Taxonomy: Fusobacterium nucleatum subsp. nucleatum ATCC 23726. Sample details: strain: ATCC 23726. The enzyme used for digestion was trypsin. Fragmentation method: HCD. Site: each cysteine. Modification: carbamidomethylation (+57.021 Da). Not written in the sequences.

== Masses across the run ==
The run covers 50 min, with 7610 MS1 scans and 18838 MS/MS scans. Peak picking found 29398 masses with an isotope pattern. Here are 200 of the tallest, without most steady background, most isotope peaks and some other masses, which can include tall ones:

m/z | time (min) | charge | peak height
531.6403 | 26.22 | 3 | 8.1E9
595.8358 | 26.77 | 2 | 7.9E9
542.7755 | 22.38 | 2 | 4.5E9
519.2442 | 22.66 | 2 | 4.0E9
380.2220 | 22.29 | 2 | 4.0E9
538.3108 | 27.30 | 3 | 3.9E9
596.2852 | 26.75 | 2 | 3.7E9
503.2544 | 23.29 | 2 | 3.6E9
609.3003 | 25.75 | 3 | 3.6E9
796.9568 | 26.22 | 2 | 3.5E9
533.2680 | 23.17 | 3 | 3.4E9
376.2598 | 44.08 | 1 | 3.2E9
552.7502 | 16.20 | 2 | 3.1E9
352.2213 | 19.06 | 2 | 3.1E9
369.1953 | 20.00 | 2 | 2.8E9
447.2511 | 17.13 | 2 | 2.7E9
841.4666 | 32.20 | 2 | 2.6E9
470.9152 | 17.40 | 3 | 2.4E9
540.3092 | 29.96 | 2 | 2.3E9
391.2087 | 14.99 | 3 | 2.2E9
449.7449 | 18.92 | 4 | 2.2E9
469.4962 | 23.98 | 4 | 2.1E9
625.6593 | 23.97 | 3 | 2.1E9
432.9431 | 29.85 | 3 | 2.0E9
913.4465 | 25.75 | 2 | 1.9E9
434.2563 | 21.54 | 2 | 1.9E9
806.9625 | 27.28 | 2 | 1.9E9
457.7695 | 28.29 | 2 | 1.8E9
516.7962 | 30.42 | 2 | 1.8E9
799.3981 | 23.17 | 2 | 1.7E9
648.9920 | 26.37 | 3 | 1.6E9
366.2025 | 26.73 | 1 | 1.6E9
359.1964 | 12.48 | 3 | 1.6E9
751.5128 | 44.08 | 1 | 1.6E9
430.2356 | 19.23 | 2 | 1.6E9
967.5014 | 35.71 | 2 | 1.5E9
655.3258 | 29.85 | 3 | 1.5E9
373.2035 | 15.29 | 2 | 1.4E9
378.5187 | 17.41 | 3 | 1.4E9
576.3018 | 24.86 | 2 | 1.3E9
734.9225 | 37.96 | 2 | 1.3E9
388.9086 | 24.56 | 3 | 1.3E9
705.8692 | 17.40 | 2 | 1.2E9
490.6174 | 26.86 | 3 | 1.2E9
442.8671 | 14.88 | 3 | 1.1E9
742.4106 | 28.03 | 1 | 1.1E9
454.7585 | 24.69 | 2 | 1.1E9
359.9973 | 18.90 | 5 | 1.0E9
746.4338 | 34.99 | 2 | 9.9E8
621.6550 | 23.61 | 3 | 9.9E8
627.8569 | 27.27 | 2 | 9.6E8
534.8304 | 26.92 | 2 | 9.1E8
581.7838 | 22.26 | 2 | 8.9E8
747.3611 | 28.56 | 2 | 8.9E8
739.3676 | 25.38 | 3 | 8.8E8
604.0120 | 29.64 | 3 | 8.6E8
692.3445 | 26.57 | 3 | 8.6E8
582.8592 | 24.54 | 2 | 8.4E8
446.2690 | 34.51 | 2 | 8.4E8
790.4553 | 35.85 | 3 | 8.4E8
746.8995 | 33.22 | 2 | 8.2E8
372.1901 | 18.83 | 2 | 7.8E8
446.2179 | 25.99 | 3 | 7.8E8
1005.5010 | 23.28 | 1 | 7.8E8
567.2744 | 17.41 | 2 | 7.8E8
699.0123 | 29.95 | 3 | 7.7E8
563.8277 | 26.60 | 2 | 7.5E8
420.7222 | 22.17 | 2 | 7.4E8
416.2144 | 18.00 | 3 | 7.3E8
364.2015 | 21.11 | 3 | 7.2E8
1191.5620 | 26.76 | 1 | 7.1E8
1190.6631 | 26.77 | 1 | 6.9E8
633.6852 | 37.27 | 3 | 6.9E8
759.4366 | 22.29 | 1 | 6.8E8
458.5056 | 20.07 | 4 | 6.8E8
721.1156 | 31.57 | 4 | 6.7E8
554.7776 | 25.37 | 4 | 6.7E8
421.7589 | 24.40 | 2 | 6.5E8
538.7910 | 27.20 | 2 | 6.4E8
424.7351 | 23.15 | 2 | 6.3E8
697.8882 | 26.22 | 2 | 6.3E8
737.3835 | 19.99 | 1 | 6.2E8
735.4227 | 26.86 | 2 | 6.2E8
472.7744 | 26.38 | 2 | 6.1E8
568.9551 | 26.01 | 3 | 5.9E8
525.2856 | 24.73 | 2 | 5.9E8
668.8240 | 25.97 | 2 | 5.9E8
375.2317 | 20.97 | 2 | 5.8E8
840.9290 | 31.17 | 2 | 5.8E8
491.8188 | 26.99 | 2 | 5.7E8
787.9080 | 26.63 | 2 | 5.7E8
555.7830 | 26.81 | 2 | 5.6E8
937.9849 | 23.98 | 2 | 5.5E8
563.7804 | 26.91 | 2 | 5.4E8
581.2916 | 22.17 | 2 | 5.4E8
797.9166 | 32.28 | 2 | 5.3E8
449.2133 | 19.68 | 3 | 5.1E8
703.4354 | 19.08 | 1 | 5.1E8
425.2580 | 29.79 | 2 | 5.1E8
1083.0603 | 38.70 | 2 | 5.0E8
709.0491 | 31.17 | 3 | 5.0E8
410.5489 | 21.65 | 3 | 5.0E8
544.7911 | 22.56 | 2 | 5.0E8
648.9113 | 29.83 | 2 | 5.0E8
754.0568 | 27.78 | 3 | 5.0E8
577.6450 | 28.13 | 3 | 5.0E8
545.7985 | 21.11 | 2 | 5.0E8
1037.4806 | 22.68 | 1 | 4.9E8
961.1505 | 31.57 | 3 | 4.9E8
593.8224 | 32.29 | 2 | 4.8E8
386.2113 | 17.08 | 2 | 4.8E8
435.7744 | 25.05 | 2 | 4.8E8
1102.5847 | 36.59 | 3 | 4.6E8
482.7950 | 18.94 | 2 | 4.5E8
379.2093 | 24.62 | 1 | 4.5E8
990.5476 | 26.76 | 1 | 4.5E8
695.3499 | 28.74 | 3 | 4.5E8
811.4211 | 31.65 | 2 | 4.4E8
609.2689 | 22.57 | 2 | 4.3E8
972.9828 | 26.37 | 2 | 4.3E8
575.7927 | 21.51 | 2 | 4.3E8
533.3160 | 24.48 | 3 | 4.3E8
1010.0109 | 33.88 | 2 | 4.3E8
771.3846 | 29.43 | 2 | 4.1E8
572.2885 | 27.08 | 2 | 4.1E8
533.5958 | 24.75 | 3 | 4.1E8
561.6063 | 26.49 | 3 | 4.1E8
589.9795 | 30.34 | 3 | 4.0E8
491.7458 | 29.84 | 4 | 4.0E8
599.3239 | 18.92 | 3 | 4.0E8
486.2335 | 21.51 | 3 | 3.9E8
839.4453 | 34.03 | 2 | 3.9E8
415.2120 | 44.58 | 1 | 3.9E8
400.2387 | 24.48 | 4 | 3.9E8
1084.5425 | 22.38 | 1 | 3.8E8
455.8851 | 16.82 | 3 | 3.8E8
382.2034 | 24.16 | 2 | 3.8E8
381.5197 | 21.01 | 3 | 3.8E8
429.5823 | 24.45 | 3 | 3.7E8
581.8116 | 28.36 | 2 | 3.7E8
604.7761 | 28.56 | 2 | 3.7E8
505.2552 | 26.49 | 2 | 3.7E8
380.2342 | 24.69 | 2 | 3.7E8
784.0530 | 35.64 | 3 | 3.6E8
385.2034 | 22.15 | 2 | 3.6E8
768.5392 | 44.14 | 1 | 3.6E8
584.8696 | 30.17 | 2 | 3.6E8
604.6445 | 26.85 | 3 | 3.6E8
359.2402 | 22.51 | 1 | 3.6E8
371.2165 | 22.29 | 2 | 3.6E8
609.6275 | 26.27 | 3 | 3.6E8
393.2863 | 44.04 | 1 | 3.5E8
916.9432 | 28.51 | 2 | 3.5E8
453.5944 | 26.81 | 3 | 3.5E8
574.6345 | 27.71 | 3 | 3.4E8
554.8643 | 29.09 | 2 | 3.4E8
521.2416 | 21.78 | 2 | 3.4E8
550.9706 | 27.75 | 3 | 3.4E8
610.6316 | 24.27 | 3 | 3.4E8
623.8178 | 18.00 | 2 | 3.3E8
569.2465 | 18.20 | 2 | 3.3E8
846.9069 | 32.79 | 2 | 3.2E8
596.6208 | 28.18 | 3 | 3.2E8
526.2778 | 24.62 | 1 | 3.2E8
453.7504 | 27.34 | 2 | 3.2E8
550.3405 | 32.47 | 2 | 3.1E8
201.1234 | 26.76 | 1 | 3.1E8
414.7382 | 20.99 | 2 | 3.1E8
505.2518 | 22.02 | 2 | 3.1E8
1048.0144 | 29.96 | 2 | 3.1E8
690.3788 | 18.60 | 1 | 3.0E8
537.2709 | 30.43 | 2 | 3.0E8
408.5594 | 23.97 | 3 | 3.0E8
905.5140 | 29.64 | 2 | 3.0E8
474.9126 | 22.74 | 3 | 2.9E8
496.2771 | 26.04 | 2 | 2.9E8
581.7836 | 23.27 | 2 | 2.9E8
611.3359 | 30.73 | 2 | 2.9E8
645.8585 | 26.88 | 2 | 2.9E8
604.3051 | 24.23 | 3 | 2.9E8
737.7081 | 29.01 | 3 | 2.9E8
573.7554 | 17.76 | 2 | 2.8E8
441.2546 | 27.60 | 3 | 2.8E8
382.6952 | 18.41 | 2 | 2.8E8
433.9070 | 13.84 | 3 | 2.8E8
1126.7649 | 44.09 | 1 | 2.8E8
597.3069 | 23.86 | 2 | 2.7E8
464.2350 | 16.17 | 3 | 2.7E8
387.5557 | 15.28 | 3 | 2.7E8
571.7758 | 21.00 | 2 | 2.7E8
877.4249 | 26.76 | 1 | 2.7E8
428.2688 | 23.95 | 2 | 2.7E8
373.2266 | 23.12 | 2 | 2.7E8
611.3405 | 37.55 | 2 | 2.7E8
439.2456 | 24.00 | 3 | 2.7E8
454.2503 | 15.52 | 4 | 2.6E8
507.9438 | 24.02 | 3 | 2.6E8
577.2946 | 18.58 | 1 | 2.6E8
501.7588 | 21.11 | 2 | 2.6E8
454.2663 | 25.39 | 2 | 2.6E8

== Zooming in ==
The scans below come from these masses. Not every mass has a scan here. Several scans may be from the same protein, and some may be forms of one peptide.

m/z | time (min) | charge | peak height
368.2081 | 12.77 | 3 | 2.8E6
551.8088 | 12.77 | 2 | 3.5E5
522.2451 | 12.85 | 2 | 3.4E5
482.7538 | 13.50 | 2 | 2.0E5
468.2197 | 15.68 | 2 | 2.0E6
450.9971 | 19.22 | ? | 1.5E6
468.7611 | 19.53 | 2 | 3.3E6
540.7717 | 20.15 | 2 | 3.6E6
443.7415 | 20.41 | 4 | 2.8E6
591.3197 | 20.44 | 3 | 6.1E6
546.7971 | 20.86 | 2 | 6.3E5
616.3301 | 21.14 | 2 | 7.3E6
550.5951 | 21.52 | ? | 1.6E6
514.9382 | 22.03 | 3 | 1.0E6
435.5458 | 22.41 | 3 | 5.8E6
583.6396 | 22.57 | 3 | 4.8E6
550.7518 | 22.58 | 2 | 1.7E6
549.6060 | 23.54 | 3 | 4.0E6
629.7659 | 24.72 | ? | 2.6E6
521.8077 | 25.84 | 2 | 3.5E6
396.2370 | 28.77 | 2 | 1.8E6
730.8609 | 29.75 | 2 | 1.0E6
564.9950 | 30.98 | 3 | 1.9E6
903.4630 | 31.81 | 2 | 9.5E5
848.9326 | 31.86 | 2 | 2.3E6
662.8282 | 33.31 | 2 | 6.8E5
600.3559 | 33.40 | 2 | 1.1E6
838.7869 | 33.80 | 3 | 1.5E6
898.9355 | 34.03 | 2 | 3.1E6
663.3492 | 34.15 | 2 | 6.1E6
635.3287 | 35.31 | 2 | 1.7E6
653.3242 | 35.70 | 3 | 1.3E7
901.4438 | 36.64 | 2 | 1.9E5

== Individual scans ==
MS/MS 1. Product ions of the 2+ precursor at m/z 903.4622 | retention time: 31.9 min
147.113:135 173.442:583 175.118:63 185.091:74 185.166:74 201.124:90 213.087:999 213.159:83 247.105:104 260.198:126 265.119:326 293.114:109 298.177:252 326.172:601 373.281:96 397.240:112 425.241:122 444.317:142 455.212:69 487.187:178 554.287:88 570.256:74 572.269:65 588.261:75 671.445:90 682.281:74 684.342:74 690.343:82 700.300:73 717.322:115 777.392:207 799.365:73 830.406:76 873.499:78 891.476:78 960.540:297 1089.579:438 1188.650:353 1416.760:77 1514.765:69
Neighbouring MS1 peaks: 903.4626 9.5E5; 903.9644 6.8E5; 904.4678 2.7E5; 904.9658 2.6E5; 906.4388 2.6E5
Interpreted peaks:
m/z 147.113: y1
m/z 260.198: y2
m/z 373.281: y3
m/z 444.317: y4
m/z 671.445: y6
m/z 873.499: y8
m/z 960.540: y9
m/z 1089.579: y10
m/z 1188.650: y11
m/z 1416.760: y13
m/z 293.114: b2
m/z 487.187: b4-H2O
m/z 265.119: a2
m/z 326.172: int PDI
m/z 425.241: int PDIV
m/z 554.287: int PDIVE
Interpretation: EYPDIVESSDNLAIIK
Confidence: 0.99

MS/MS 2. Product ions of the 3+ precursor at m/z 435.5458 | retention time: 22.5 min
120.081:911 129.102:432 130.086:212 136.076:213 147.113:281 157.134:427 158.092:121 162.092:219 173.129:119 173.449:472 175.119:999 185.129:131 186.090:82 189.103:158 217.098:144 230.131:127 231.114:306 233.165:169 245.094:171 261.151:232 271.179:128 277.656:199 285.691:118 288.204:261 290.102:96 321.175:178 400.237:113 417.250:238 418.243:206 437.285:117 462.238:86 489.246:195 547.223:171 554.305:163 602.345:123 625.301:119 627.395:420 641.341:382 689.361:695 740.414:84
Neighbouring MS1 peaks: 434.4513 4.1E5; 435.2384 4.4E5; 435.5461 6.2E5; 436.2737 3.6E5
Interpreted peaks:
m/z 175.119: y1
m/z 288.204: y2
m/z 417.250: y3
m/z 554.305: y4
m/z 277.656: y4^2+
m/z 641.341: y5
m/z 321.175: y5^2+
m/z 740.414: y6
m/z 158.092: y1-NH3
m/z 271.179: y2-NH3
m/z 547.223: b5-H2O
m/z 290.102: int SSD
m/z 120.081: F immonium
Interpretation: QFSSDVSHELR
Confidence: 0.99

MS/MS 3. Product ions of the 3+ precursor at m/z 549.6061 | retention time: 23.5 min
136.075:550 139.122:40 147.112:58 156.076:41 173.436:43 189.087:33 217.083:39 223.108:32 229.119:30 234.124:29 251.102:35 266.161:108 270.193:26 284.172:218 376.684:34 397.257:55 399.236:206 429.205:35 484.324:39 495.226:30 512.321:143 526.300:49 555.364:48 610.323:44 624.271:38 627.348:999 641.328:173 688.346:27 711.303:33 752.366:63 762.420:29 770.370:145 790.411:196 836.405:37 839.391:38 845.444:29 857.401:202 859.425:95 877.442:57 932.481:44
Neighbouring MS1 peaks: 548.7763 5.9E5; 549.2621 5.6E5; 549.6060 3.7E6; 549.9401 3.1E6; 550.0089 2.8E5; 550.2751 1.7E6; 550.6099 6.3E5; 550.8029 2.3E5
Interpreted peaks:
m/z 147.112: y1
m/z 284.172: y2
m/z 397.257: y3
m/z 526.300: y4
m/z 641.328: y5
m/z 770.370: y6
m/z 857.401: y7
m/z 429.205: y7^2+
m/z 270.193: b2
m/z 399.236: b3
m/z 512.321: b4
m/z 627.348: b5
m/z 790.411: b6
m/z 877.442: b7
m/z 266.161: y2-H2O
m/z 752.366: y6-H2O
m/z 376.684: y6-H2O^2+
m/z 839.391: y7-H2O
m/z 610.323: b5-NH3
m/z 859.425: b7-H2O
m/z 484.324: a4
m/z 762.420: a6
m/z 189.087: int SE-CO
m/z 217.083: int SE
m/z 223.108: int YS-CO
m/z 229.119: int LD
m/z 251.102: int YS
m/z 136.075: Y immonium
Interpretation: RIELDYSEDEIHK
Confidence: 0.99

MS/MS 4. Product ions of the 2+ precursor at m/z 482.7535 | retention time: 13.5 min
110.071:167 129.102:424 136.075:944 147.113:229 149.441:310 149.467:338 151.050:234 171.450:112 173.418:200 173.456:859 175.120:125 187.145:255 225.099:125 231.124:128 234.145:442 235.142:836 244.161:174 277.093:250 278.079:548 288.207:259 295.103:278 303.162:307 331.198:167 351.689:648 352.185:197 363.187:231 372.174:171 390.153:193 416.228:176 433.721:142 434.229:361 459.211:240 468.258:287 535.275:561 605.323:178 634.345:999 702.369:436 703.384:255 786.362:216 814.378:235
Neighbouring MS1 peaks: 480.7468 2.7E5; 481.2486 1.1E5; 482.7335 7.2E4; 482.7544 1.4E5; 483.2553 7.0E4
Interpreted peaks:
m/z 147.113: y1
m/z 331.198: y3
m/z 468.258: y4
m/z 303.162: y5^2+
m/z 702.369: y6
m/z 351.689: y6^2+
m/z 129.102: y1-H2O
m/z 235.142: a2
m/z 459.211: int PHHS
m/z 110.071: H immonium
m/z 136.075: Y immonium
Interpretation: VYPHHSPK
Confidence: 0.95

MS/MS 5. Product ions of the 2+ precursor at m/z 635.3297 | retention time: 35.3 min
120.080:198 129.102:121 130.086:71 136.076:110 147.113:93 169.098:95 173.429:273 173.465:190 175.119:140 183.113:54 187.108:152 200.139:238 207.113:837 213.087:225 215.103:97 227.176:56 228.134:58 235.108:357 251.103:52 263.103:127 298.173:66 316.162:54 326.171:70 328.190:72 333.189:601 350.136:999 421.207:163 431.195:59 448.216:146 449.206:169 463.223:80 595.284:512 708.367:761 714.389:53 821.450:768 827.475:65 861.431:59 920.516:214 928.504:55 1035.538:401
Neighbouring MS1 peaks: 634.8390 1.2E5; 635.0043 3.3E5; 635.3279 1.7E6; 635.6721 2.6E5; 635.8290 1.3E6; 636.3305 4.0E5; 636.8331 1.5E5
Interpreted peaks:
m/z 175.119: y1
m/z 333.189: y3
m/z 448.216: y4
m/z 595.284: y5
m/z 708.367: y6
m/z 821.450: y7
m/z 920.516: y8
m/z 1035.538: y9
m/z 235.108: b2
m/z 350.136: b3
m/z 449.206: b4
m/z 316.162: y3-NH3
m/z 431.195: b4-H2O
m/z 207.113: a2
m/z 421.207: a4
m/z 187.108: int DV-CO
m/z 215.103: int DV
m/z 227.176: int LL
m/z 263.103: int FD
m/z 120.080: F immonium
Interpretation: SFDVLLFDTGR
Confidence: 0.99

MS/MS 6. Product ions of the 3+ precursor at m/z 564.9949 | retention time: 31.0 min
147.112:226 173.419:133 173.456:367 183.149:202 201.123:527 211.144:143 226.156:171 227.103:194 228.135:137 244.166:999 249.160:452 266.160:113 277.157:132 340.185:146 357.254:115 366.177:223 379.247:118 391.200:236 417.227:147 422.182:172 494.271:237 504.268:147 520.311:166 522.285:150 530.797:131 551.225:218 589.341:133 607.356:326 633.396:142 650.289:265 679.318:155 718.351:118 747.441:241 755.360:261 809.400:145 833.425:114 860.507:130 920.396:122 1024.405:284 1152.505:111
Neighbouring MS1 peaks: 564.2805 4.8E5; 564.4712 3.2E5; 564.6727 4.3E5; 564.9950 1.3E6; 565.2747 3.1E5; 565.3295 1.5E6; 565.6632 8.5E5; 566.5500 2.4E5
Interpreted peaks:
m/z 147.112: y1
m/z 244.166: y2
m/z 357.254: y3
m/z 520.311: y4
m/z 633.396: y5
m/z 747.441: y6
m/z 366.177: b3
m/z 494.271: b4
m/z 607.356: b5
m/z 417.227: b7^2+
m/z 530.797: b9^2+
m/z 226.156: y2-H2O
m/z 589.341: b5-H2O
m/z 522.285: b9-NH3^2+
m/z 201.123: a2
m/z 183.149: int IP-CO
m/z 211.144: int IP
m/z 227.103: int PE
m/z 228.135: int LN
m/z 249.160: int LY-CO
m/z 266.160: int HK
m/z 277.157: int LY
m/z 340.185: int IPE
m/z 379.247: int LHK
m/z 391.200: int NLY
Interpretation: DLHKIPELNLYLPK
Confidence: 0.99

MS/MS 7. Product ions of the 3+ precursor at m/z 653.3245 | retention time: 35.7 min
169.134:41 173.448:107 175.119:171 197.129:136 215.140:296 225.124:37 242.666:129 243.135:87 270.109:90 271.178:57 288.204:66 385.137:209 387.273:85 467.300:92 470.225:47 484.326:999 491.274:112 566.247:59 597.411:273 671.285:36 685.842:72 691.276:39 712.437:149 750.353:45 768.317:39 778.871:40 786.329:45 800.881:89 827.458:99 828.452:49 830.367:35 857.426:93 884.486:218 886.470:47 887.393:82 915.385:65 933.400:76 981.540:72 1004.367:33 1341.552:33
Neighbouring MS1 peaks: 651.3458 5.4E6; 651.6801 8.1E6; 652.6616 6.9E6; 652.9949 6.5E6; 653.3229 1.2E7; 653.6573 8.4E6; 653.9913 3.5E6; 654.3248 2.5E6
Interpreted peaks: none
Interpretation: unassigned

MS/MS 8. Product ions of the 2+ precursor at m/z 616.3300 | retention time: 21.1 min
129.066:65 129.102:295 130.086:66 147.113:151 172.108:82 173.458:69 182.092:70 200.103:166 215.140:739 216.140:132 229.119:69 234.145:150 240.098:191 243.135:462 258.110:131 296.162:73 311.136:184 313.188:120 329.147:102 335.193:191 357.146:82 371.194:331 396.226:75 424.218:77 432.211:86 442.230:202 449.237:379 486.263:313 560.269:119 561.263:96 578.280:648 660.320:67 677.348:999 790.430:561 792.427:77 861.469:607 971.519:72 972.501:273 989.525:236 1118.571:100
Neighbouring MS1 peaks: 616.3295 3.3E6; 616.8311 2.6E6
Interpreted peaks:
m/z 147.113: y1
m/z 234.145: y2
m/z 335.193: y3
m/z 449.237: y4
m/z 578.280: y5
m/z 677.348: y6
m/z 790.430: y7
m/z 861.469: y8
m/z 989.525: y9
m/z 1118.571: y10
m/z 243.135: b2
m/z 371.194: b3
m/z 442.230: b4
m/z 129.102: y1-H2O
m/z 130.086: y1-NH3
m/z 432.211: y4-NH3
m/z 560.269: y5-H2O
m/z 660.320: y6-NH3
m/z 971.519: y9-H2O
m/z 972.501: y9-NH3
m/z 486.263: y9-H2O^2+
m/z 424.218: b4-H2O
m/z 215.140: a2
m/z 172.108: int QA-CO
m/z 200.103: int QA
m/z 229.119: int VE
m/z 240.098: int EQ-H2O
m/z 258.110: int EQ
m/z 311.136: int EQA-H2O
m/z 313.188: int QAI
m/z 329.147: int EQA
Interpretation: IEQAIVENTSK
Confidence: 0.99

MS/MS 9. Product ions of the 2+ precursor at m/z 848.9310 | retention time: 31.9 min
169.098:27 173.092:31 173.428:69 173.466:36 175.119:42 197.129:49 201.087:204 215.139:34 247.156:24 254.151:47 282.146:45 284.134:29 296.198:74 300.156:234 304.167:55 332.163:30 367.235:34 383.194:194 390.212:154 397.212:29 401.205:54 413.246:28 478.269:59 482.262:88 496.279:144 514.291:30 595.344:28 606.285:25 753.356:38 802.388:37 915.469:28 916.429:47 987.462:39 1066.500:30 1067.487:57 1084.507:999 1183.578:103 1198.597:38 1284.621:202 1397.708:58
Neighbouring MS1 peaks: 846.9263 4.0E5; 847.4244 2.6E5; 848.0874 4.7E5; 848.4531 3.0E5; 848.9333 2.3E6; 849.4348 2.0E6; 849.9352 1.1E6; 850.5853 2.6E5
Interpreted peaks:
m/z 175.119: y1
m/z 390.212: y3
m/z 606.285: y5
m/z 753.356: y6
m/z 916.429: y7
m/z 987.462: y8
m/z 1084.507: y9
m/z 1183.578: y10
m/z 1284.621: y11
m/z 1397.708: y12
m/z 201.087: b2
m/z 300.156: b3
m/z 413.246: b4
m/z 514.291: b5
m/z 1066.500: y9-H2O
m/z 1067.487: y9-NH3
m/z 282.146: b3-H2O
m/z 496.279: b5-H2O
m/z 595.344: b6-H2O
m/z 173.092: a2
m/z 169.098: int PA
m/z 197.129: int VP
m/z 215.139: int IT
m/z 332.163: int PAY
Interpretation: EAVITVPAYFTDSQR
Confidence: 0.99

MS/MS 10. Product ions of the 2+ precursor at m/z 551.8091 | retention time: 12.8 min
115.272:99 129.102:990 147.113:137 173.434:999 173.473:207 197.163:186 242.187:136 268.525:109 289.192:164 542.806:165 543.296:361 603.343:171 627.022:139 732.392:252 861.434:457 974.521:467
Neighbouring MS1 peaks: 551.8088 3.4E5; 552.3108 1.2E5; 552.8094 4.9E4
Interpreted peaks:
m/z 147.113: y1
m/z 603.343: y6
m/z 732.392: y7
m/z 861.434: y8
m/z 974.521: y9
m/z 242.187: b2
m/z 129.102: y1-H2O
m/z 542.806: precursor-H2O^2+
m/z 543.296: precursor-NH3^2+
Interpretation: KLEEGKEAAK
Confidence: 0.90
Other contenders: KIEEGKEAAK (prob. 0.10)

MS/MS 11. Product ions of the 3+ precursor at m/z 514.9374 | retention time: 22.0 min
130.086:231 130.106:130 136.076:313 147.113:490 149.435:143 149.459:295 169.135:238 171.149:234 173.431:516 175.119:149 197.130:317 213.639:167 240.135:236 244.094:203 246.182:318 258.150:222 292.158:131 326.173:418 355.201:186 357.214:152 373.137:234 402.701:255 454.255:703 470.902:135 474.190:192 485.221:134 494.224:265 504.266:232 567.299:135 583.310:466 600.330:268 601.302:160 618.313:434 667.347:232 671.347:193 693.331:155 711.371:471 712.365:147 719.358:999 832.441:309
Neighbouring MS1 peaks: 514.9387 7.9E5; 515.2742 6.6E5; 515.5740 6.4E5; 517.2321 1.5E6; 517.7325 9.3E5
Interpreted peaks:
m/z 147.113: y1
m/z 246.182: y2
m/z 504.266: y4
m/z 618.313: y5
m/z 719.358: y6
m/z 832.441: y7
m/z 258.150: b2
m/z 355.201: b3
m/z 583.310: b5
m/z 292.158: b5^2+
m/z 711.371: b6
m/z 130.086: y1-NH3
m/z 357.214: y3-H2O
m/z 240.135: b2-H2O
m/z 454.255: b8-H2O^2+
m/z 169.135: int PV-CO
m/z 197.130: int PV
m/z 244.094: int NE
m/z 326.173: int EPV
m/z 373.137: int NEE
Interpretation: KEPVEQLTNEEVK
Confidence: 0.99

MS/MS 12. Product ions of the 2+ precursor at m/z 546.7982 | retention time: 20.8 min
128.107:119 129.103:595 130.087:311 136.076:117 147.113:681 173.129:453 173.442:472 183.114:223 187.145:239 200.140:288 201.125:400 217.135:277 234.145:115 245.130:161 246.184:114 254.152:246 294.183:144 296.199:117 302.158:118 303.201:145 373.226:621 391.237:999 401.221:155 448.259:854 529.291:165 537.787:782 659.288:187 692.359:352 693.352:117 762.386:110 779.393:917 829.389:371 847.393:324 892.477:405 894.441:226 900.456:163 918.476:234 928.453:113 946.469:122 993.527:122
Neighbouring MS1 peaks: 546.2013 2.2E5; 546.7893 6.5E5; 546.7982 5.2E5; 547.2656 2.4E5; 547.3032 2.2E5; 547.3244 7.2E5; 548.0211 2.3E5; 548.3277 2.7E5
Interpreted peaks:
m/z 147.113: y1
m/z 234.145: y2
m/z 692.359: y7
m/z 779.393: y8
m/z 892.477: y9
m/z 993.527: y10
m/z 201.125: b2
m/z 129.103: y1-H2O
m/z 130.087: y1-NH3
m/z 183.114: b2-H2O
m/z 296.199: b3-H2O
m/z 173.129: a2
Interpretation: VTISGSSNLSK
Confidence: 0.99

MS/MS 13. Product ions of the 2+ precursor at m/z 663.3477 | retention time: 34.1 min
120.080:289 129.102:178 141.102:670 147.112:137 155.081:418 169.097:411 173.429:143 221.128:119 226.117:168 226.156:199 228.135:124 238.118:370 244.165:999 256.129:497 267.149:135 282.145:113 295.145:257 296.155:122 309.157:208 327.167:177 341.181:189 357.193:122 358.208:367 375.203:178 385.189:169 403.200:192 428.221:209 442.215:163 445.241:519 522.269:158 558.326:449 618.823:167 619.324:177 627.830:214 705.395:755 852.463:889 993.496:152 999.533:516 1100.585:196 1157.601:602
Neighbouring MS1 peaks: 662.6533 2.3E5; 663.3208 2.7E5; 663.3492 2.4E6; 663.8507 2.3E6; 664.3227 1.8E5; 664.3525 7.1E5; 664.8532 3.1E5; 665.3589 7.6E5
Interpreted peaks:
m/z 147.112: y1
m/z 244.165: y2
m/z 358.208: y3
m/z 445.241: y4
m/z 558.326: y5
m/z 705.395: y6
m/z 852.463: y7
m/z 999.533: y8
m/z 1100.585: y9
m/z 1157.601: y10
m/z 627.830: y11^2+
m/z 169.097: b2
m/z 226.117: b3
m/z 327.167: b4
m/z 129.102: y1-H2O
m/z 226.156: y2-H2O
m/z 341.181: y3-NH3
m/z 618.823: y11-H2O^2+
m/z 309.157: b4-H2O
m/z 141.102: a2
m/z 155.081: int PG
m/z 238.118: int PGT-H2O
m/z 256.129: int PGT
m/z 267.149: int FF-CO
m/z 295.145: int FF
m/z 403.200: int PGTF
m/z 442.215: int FFF
m/z 120.080: F immonium
m/z 619.324: y11-H2O^2+ 13C
Interpretation: APGTFFFLSNPK
Confidence: 0.99

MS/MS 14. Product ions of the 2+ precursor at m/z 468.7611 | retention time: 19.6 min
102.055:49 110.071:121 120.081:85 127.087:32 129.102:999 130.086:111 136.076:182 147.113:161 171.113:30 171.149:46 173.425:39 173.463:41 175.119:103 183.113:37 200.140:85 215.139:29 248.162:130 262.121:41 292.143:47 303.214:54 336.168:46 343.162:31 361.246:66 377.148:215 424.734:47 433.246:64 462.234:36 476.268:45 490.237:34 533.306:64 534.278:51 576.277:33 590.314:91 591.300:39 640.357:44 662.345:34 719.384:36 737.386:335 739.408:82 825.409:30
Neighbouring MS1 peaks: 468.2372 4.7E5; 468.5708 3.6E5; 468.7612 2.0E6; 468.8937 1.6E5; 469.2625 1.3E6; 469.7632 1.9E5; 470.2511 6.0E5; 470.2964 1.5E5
Interpreted peaks:
m/z 147.113: y1
m/z 248.162: y2
m/z 361.246: y3
m/z 476.268: y4
m/z 590.314: y5
m/z 737.386: y6
m/z 433.246: y7^2+
m/z 200.140: b2
m/z 576.277: b5
m/z 129.102: y1-H2O
m/z 130.086: y1-NH3
m/z 719.384: y6-H2O
m/z 424.734: y7-NH3^2+
m/z 183.113: b2-NH3
m/z 343.162: int NDL
m/z 377.148: int FND
m/z 120.081: F immonium
Interpretation: AKFNDLTK
Confidence: 0.99

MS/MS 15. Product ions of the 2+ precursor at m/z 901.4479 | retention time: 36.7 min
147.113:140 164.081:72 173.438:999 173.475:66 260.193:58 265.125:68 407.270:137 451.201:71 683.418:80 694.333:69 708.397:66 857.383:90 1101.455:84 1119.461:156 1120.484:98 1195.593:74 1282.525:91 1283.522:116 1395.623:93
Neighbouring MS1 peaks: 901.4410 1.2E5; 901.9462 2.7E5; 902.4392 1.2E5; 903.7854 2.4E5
Interpreted peaks: none
Interpretation: unidentified

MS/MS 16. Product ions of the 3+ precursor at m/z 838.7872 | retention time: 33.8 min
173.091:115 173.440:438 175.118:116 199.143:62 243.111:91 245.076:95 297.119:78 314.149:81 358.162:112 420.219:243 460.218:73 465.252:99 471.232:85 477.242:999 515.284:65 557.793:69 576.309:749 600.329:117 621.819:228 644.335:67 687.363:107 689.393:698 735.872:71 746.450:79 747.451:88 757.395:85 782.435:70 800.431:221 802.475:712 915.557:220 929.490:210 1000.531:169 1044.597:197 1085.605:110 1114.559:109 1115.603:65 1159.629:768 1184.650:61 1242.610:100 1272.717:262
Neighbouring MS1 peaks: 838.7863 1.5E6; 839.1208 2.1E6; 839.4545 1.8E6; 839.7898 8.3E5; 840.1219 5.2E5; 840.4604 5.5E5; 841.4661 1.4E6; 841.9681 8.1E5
Interpreted peaks:
m/z 175.118: y1
m/z 420.219: y4
m/z 477.242: y5
m/z 576.309: y6
m/z 689.393: y7
m/z 802.475: y8
m/z 915.557: y9
m/z 1044.597: y10
m/z 1159.629: y11
m/z 1272.717: y12
m/z 173.091: b2
m/z 600.329: b6
m/z 687.363: b7
m/z 929.490: b9
m/z 465.252: b9^2+
m/z 1000.531: b10
m/z 1114.559: b11
m/z 557.793: b11^2+
m/z 1242.610: b12
m/z 621.819: b12^2+
m/z 735.872: b14^2+
m/z 460.218: y5-NH3
m/z 782.435: b8-H2O
m/z 245.076: int DE
m/z 358.162: int IDE
Interpretation: TALKDASLEANQIDEILLVGGSTR
Confidence: 0.99

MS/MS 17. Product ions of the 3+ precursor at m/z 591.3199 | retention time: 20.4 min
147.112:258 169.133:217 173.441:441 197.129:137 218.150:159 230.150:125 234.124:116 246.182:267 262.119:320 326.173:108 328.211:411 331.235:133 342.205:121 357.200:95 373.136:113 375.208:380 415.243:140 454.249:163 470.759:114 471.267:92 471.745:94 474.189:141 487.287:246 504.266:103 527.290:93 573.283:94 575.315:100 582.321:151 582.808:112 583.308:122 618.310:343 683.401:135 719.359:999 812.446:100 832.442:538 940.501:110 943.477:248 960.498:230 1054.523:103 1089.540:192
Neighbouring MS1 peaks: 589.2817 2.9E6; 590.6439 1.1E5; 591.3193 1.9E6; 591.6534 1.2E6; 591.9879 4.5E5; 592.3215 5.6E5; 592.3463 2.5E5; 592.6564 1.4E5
Relative to scan 11, the neutral mass is about 229.15 Da heavier. Recurring here: that scan's y1, y2, y4, y5, y6 and y7. Moved by the same mass: scan 11's b2 to 487.287 (b4 here), b5 to 812.446 (b7 here), b6 to 940.501 (b8 here).
Interpreted peaks:
m/z 147.112: y1
m/z 246.182: y2
m/z 504.266: y4
m/z 618.310: y5
m/z 719.359: y6
m/z 832.442: y7
m/z 960.498: y8
m/z 1089.540: y9
m/z 230.150: b2
m/z 487.287: b4
m/z 683.401: b6
m/z 342.205: b6^2+
m/z 812.446: b7
m/z 940.501: b8
m/z 470.759: b8^2+
m/z 943.477: y8-NH3
m/z 471.745: y8-H2O^2+
m/z 169.133: int PV-CO
m/z 197.129: int PV
m/z 326.173: int EPV
m/z 373.136: int NEE
Interpretation: TKKEPVEQLTNEEVK
Confidence: 0.99

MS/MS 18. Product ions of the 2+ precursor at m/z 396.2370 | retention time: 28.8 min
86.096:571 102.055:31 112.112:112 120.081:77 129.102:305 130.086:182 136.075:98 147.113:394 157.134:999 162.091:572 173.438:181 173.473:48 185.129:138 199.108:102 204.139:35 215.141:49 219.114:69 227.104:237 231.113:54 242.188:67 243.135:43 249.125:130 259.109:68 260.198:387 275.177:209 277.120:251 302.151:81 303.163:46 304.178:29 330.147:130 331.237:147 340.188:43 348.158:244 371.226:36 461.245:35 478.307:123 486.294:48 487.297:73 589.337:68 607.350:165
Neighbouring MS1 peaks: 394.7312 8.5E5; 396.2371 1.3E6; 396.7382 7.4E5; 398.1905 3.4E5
Interpreted peaks:
m/z 147.113: y1
m/z 260.198: y2
m/z 331.237: y3
m/z 478.307: y4
m/z 607.350: y5
m/z 304.178: y5^2+
m/z 185.129: b2
m/z 461.245: b4
m/z 129.102: y1-H2O
m/z 130.086: y1-NH3
m/z 242.188: y2-H2O
m/z 589.337: y5-H2O
m/z 157.134: a2
m/z 215.141: int IE-CO
m/z 219.114: int FA
m/z 243.135: int IE
m/z 249.125: int EF-CO
m/z 259.109: int EF-H2O
m/z 277.120: int EF
m/z 330.147: int EFA-H2O
m/z 348.158: int EFA
m/z 86.096: L/I immonium
m/z 102.055: E immonium
m/z 120.081: F immonium
Interpretation: AIEFALK
Confidence: 0.85

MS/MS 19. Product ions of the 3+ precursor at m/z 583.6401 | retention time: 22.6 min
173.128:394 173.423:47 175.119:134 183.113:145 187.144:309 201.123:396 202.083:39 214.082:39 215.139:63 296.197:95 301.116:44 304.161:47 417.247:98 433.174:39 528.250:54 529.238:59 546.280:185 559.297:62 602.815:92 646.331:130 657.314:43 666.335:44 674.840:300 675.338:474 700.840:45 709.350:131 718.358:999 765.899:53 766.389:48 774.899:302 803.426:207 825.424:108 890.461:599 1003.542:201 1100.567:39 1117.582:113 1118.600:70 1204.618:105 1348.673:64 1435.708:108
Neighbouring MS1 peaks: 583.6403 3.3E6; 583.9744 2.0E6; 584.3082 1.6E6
Against scan 12, this peptide measures about 656.32 Da heavier. Shared peaks include that scan's b2. Moved by the same mass: that scan's y1 to 803.426 (y6 here), y2 to 890.461 (y7 here), y7 to 1348.673 (y12 here), y8 to 1435.708 (y13 here).
Interpreted peaks:
m/z 175.119: y1
m/z 304.161: y2
m/z 417.247: y3
m/z 675.338: y5
m/z 803.426: y6
m/z 890.461: y7
m/z 1003.542: y8
m/z 1117.582: y9
m/z 559.297: y9^2+
m/z 1204.618: y10
m/z 602.815: y10^2+
m/z 646.331: y11^2+
m/z 1348.673: y12
m/z 674.840: y12^2+
m/z 1435.708: y13
m/z 718.358: y13^2+
m/z 774.899: y14^2+
m/z 825.424: y15^2+
m/z 201.123: b2
m/z 657.314: y5-H2O
m/z 1100.567: y9-NH3
m/z 666.335: y12-NH3^2+
m/z 709.350: y13-H2O^2+
m/z 765.899: y14-H2O^2+
m/z 766.389: y14-NH3^2+
m/z 183.113: b2-H2O
m/z 296.197: b3-H2O
m/z 173.128: a2
m/z 187.144: int TI-CO
m/z 202.083: int SN
m/z 215.139: int TI
Interpretation: VTISGSSNLSKEEIER
Confidence: 0.99

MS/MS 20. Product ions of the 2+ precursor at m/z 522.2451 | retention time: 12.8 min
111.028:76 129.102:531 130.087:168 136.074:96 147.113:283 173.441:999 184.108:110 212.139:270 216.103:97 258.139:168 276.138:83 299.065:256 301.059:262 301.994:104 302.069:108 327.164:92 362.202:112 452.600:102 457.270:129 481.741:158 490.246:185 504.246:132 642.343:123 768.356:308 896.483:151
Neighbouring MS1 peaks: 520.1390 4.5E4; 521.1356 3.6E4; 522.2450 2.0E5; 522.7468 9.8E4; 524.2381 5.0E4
Interpreted peaks:
m/z 147.113: y1
m/z 362.202: y3
m/z 768.356: y6
m/z 276.138: b2
m/z 129.102: y1-H2O
m/z 130.087: y1-NH3
m/z 212.139: b2-CH4SO
m/z 490.246: precursor-CH4SO^2+
m/z 136.074: Y immonium
Interpretation: M[Oxidation]KENYSQK
Confidence: 0.65

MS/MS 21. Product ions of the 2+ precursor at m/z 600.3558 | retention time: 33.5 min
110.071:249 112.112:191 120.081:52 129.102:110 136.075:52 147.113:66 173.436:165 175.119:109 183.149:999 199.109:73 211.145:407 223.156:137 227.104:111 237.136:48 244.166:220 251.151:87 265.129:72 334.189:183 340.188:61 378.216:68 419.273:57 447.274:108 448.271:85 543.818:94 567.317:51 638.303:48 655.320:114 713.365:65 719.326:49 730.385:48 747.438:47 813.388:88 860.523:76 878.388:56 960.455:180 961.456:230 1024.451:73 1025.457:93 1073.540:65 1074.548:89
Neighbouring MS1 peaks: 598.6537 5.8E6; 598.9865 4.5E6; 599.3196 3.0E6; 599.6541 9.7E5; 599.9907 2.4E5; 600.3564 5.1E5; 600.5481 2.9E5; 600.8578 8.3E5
Against scan 6, this peptide measures about 493.27 Da lighter. Recurring here: scan 6's y1, y2 and y6.
Interpreted peaks:
m/z 147.113: y1
m/z 244.166: y2
m/z 747.438: y6
m/z 860.523: y7
m/z 543.818: y9^2+
m/z 211.145: b2
m/z 340.188: b3
m/z 567.317: b5
m/z 129.102: y1-H2O
m/z 183.149: a2
m/z 199.109: int PE-CO
m/z 227.104: int PE
m/z 136.075: Y immonium
Interpretation: IPELNLYLPK
Confidence: 0.99

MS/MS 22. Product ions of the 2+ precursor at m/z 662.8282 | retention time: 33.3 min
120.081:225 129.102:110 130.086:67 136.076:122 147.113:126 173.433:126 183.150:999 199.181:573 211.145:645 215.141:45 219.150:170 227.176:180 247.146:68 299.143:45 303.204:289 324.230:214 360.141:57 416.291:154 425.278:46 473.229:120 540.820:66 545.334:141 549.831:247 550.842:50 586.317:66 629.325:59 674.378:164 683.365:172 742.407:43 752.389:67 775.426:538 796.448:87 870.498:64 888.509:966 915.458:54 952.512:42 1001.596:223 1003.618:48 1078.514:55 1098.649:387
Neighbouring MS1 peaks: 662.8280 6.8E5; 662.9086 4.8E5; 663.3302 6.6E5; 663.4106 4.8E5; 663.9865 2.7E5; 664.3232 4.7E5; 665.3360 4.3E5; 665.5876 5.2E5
Interpreted peaks:
m/z 147.113: y1
m/z 752.389: y6
m/z 915.458: y7
m/z 1078.514: y8
m/z 247.146: b2
m/z 129.102: y1-H2O
m/z 130.086: y1-NH3
m/z 219.150: a2
m/z 120.081: F immonium
m/z 136.076: Y immonium
Interpretation: VFYYFEELSK
Confidence: 0.90

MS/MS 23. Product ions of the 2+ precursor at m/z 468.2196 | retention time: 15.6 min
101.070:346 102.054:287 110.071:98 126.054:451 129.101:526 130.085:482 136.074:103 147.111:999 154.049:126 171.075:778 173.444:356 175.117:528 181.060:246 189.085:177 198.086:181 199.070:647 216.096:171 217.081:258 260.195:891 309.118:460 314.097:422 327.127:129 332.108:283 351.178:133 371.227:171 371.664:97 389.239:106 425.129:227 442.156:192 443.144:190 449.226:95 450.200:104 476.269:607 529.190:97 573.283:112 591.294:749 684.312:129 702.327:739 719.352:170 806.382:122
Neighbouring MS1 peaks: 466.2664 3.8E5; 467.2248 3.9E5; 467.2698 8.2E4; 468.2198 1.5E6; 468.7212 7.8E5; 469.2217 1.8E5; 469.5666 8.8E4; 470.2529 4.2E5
Interpreted peaks:
m/z 147.111: y1
m/z 260.195: y2
m/z 389.239: y3
m/z 476.269: y4
m/z 591.294: y5
m/z 719.352: y6
m/z 806.382: y7
m/z 217.081: b2
m/z 129.101: y1-H2O
m/z 130.085: y1-NH3
m/z 371.227: y3-H2O
m/z 573.283: y5-H2O
m/z 702.327: y6-NH3
m/z 351.178: y6-H2O^2+
m/z 199.070: b2-H2O
m/z 327.127: b3-H2O
m/z 442.156: b4-H2O
m/z 443.144: b4-NH3
m/z 529.190: b5-H2O
m/z 102.054: a1
m/z 189.085: a2
m/z 198.086: int SQ-H2O
m/z 216.096: int SQ
m/z 314.097: int DSE-H2O
m/z 332.108: int DSE
m/z 101.070: Q immonium
Interpretation: ESQDSEIK
Confidence: 0.99

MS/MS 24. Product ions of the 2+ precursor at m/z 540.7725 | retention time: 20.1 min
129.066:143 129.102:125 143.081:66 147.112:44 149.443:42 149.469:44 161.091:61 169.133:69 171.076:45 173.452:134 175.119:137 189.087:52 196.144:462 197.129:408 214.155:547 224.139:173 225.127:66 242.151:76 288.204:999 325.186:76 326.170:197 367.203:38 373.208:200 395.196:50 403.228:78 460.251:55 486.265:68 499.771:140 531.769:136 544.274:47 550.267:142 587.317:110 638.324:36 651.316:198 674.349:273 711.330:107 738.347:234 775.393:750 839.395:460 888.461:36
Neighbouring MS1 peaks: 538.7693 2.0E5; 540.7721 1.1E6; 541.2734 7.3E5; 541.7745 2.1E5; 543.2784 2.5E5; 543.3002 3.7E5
Interpreted peaks:
m/z 175.119: y1
m/z 288.204: y2
m/z 403.228: y3
m/z 550.267: y4
m/z 651.316: y5
m/z 738.347: y6
m/z 839.395: y7
m/z 242.151: b2
m/z 486.265: y4-CH4SO
m/z 587.317: y5-CH4SO
m/z 674.349: y6-CH4SO
m/z 775.393: y7-CH4SO
m/z 224.139: b2-H2O
m/z 225.127: b2-NH3
m/z 325.186: b3-H2O
m/z 326.170: b3-NH3
m/z 214.155: a2
m/z 531.769: precursor-H2O^2+
m/z 161.091: int TS-CO
m/z 171.076: int TS-H2O
m/z 189.087: int TS
Interpretation: QITSTM[Oxidation]DIR
Confidence: 0.99

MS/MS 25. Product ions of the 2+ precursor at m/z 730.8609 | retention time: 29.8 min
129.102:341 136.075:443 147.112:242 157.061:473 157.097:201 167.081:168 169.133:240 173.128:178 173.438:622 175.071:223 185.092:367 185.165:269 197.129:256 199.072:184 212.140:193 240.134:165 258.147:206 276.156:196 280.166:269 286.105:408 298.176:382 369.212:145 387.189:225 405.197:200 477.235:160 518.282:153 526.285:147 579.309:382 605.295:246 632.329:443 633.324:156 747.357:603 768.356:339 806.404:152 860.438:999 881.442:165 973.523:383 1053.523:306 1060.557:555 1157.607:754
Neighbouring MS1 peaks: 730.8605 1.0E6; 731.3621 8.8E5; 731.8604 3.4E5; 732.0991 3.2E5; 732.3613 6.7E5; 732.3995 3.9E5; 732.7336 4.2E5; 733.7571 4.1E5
Interpreted peaks:
m/z 147.112: y1
m/z 276.156: y2
m/z 405.197: y3
m/z 518.282: y4
m/z 632.329: y5
m/z 747.357: y6
m/z 860.438: y7
m/z 973.523: y8
m/z 1060.557: y9
m/z 1157.607: y10
m/z 579.309: y10^2+
m/z 175.071: b2
m/z 129.102: y1-H2O
m/z 258.147: y2-H2O
m/z 387.189: y3-H2O
m/z 157.061: b2-H2O
m/z 286.105: b3-H2O
m/z 157.097: int PS-CO
m/z 167.081: int PS-H2O
m/z 185.092: int PS
m/z 280.166: int PSI-H2O
m/z 298.176: int PSI
m/z 526.285: int PSILD
Interpretation: SSEPSILDNLEEK
Confidence: 0.99

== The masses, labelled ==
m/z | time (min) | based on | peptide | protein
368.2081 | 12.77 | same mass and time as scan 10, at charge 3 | KLEEGKEAAK | Uncharacterized protein (D5RA57)
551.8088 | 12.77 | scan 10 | KLEEGKEAAK | Uncharacterized protein (D5RA57)
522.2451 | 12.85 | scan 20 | M[Oxidation]KENYSQK (uncertain) | Capsule polysaccharide biosynthesis protein (D5RFG4), if the peptide is right
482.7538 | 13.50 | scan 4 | VYPHHSPK | Amidohydrolase (D5RCN7)
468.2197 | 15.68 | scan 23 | ESQDSEIK | Uncharacterized protein (D5RA57)
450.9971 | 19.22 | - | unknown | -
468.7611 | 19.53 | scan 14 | AKFNDLTK | dnaK
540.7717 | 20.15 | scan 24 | QITSTM[Oxidation]DIR | Uncharacterized protein (D5RA57)
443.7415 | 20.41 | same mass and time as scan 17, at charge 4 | TKKEPVEQLTNEEVK | Uncharacterized protein (D5RA57)
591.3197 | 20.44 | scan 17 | TKKEPVEQLTNEEVK | Uncharacterized protein (D5RA57)
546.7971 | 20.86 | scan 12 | VTISGSSNLSK | dnaK
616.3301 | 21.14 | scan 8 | IEQAIVENTSK | Uncharacterized protein (D5RA57)
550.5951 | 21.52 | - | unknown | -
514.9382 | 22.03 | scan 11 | KEPVEQLTNEEVK | Uncharacterized protein (D5RA57)
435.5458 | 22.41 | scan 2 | QFSSDVSHELR | histidine kinase (D5RAJ5)
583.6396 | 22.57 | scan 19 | VTISGSSNLSKEEIER | dnaK
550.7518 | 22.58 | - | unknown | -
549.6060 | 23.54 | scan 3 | RIELDYSEDEIHK | histidine kinase (D5RAJ5)
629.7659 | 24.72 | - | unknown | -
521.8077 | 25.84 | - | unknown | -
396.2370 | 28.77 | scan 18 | AIEFALK | Capsule polysaccharide biosynthesis protein (D5RFG4)
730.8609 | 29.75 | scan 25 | SSEPSILDNLEEK | pepD
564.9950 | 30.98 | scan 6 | DLHKIPELNLYLPK | Amidohydrolase (D5RCN7)
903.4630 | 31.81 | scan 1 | EYPDIVESSDNLAIIK | pepD
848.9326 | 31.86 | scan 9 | EAVITVPAYFTDSQR | dnaK
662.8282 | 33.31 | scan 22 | VFYYFEELSK | pepD
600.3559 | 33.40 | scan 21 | IPELNLYLPK | Amidohydrolase (D5RCN7)
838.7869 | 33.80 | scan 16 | TALKDASLEANQIDEILLVGGSTR | dnaK
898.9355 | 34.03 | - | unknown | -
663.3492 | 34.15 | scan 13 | APGTFFFLSNPK | Amidohydrolase (D5RCN7)
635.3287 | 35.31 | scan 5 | SFDVLLFDTGR | Capsule polysaccharide biosynthesis protein (D5RFG4)
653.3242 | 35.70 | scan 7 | unknown | -
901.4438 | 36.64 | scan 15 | unknown | -

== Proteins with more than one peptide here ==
- Scans 1, 22 and 25: 3 peptides of Cytosol non-specific dipeptidase (pepD, D5REV5). These scans cover residues 13-22, 340-355 and 369-381 of its 486 residues.
- Scans 2 and 3: 2 peptides of histidine kinase (HMPREF0397_0230, D5RAJ5). These scans cover residues 196-208 and 229-239 of its 445 residues.
- Scans 4, 6, 13 and 21: 4 peptides of Amidohydrolase (HMPREF0397_0972, D5RCN7). These scans cover residues 20-33, 345-356 and 363-370 of its 394 residues.
- Scans 5 and 18: 2 peptides of Capsule polysaccharide biosynthesis protein (HMPREF0397_1949, D5RFG4). These scans cover residues 86-96 and 339-345 of its 470 residues. Scan 20 may belong here too.
- Scans 8, 10, 11, 17, 23 and 24: 6 peptides of Uncharacterized protein (HMPREF0397_0092, D5RA57). These scans cover residues 56-75, 150-159, 220-227 and 231-245 of its 261 residues.
- Scans 9, 12, 14, 16 and 19: 5 peptides of Chaperone protein DnaK (dnaK, Q8RH05). These scans cover residues 113-127, 274-281, 293-316 and 470-485 of its 607 residues.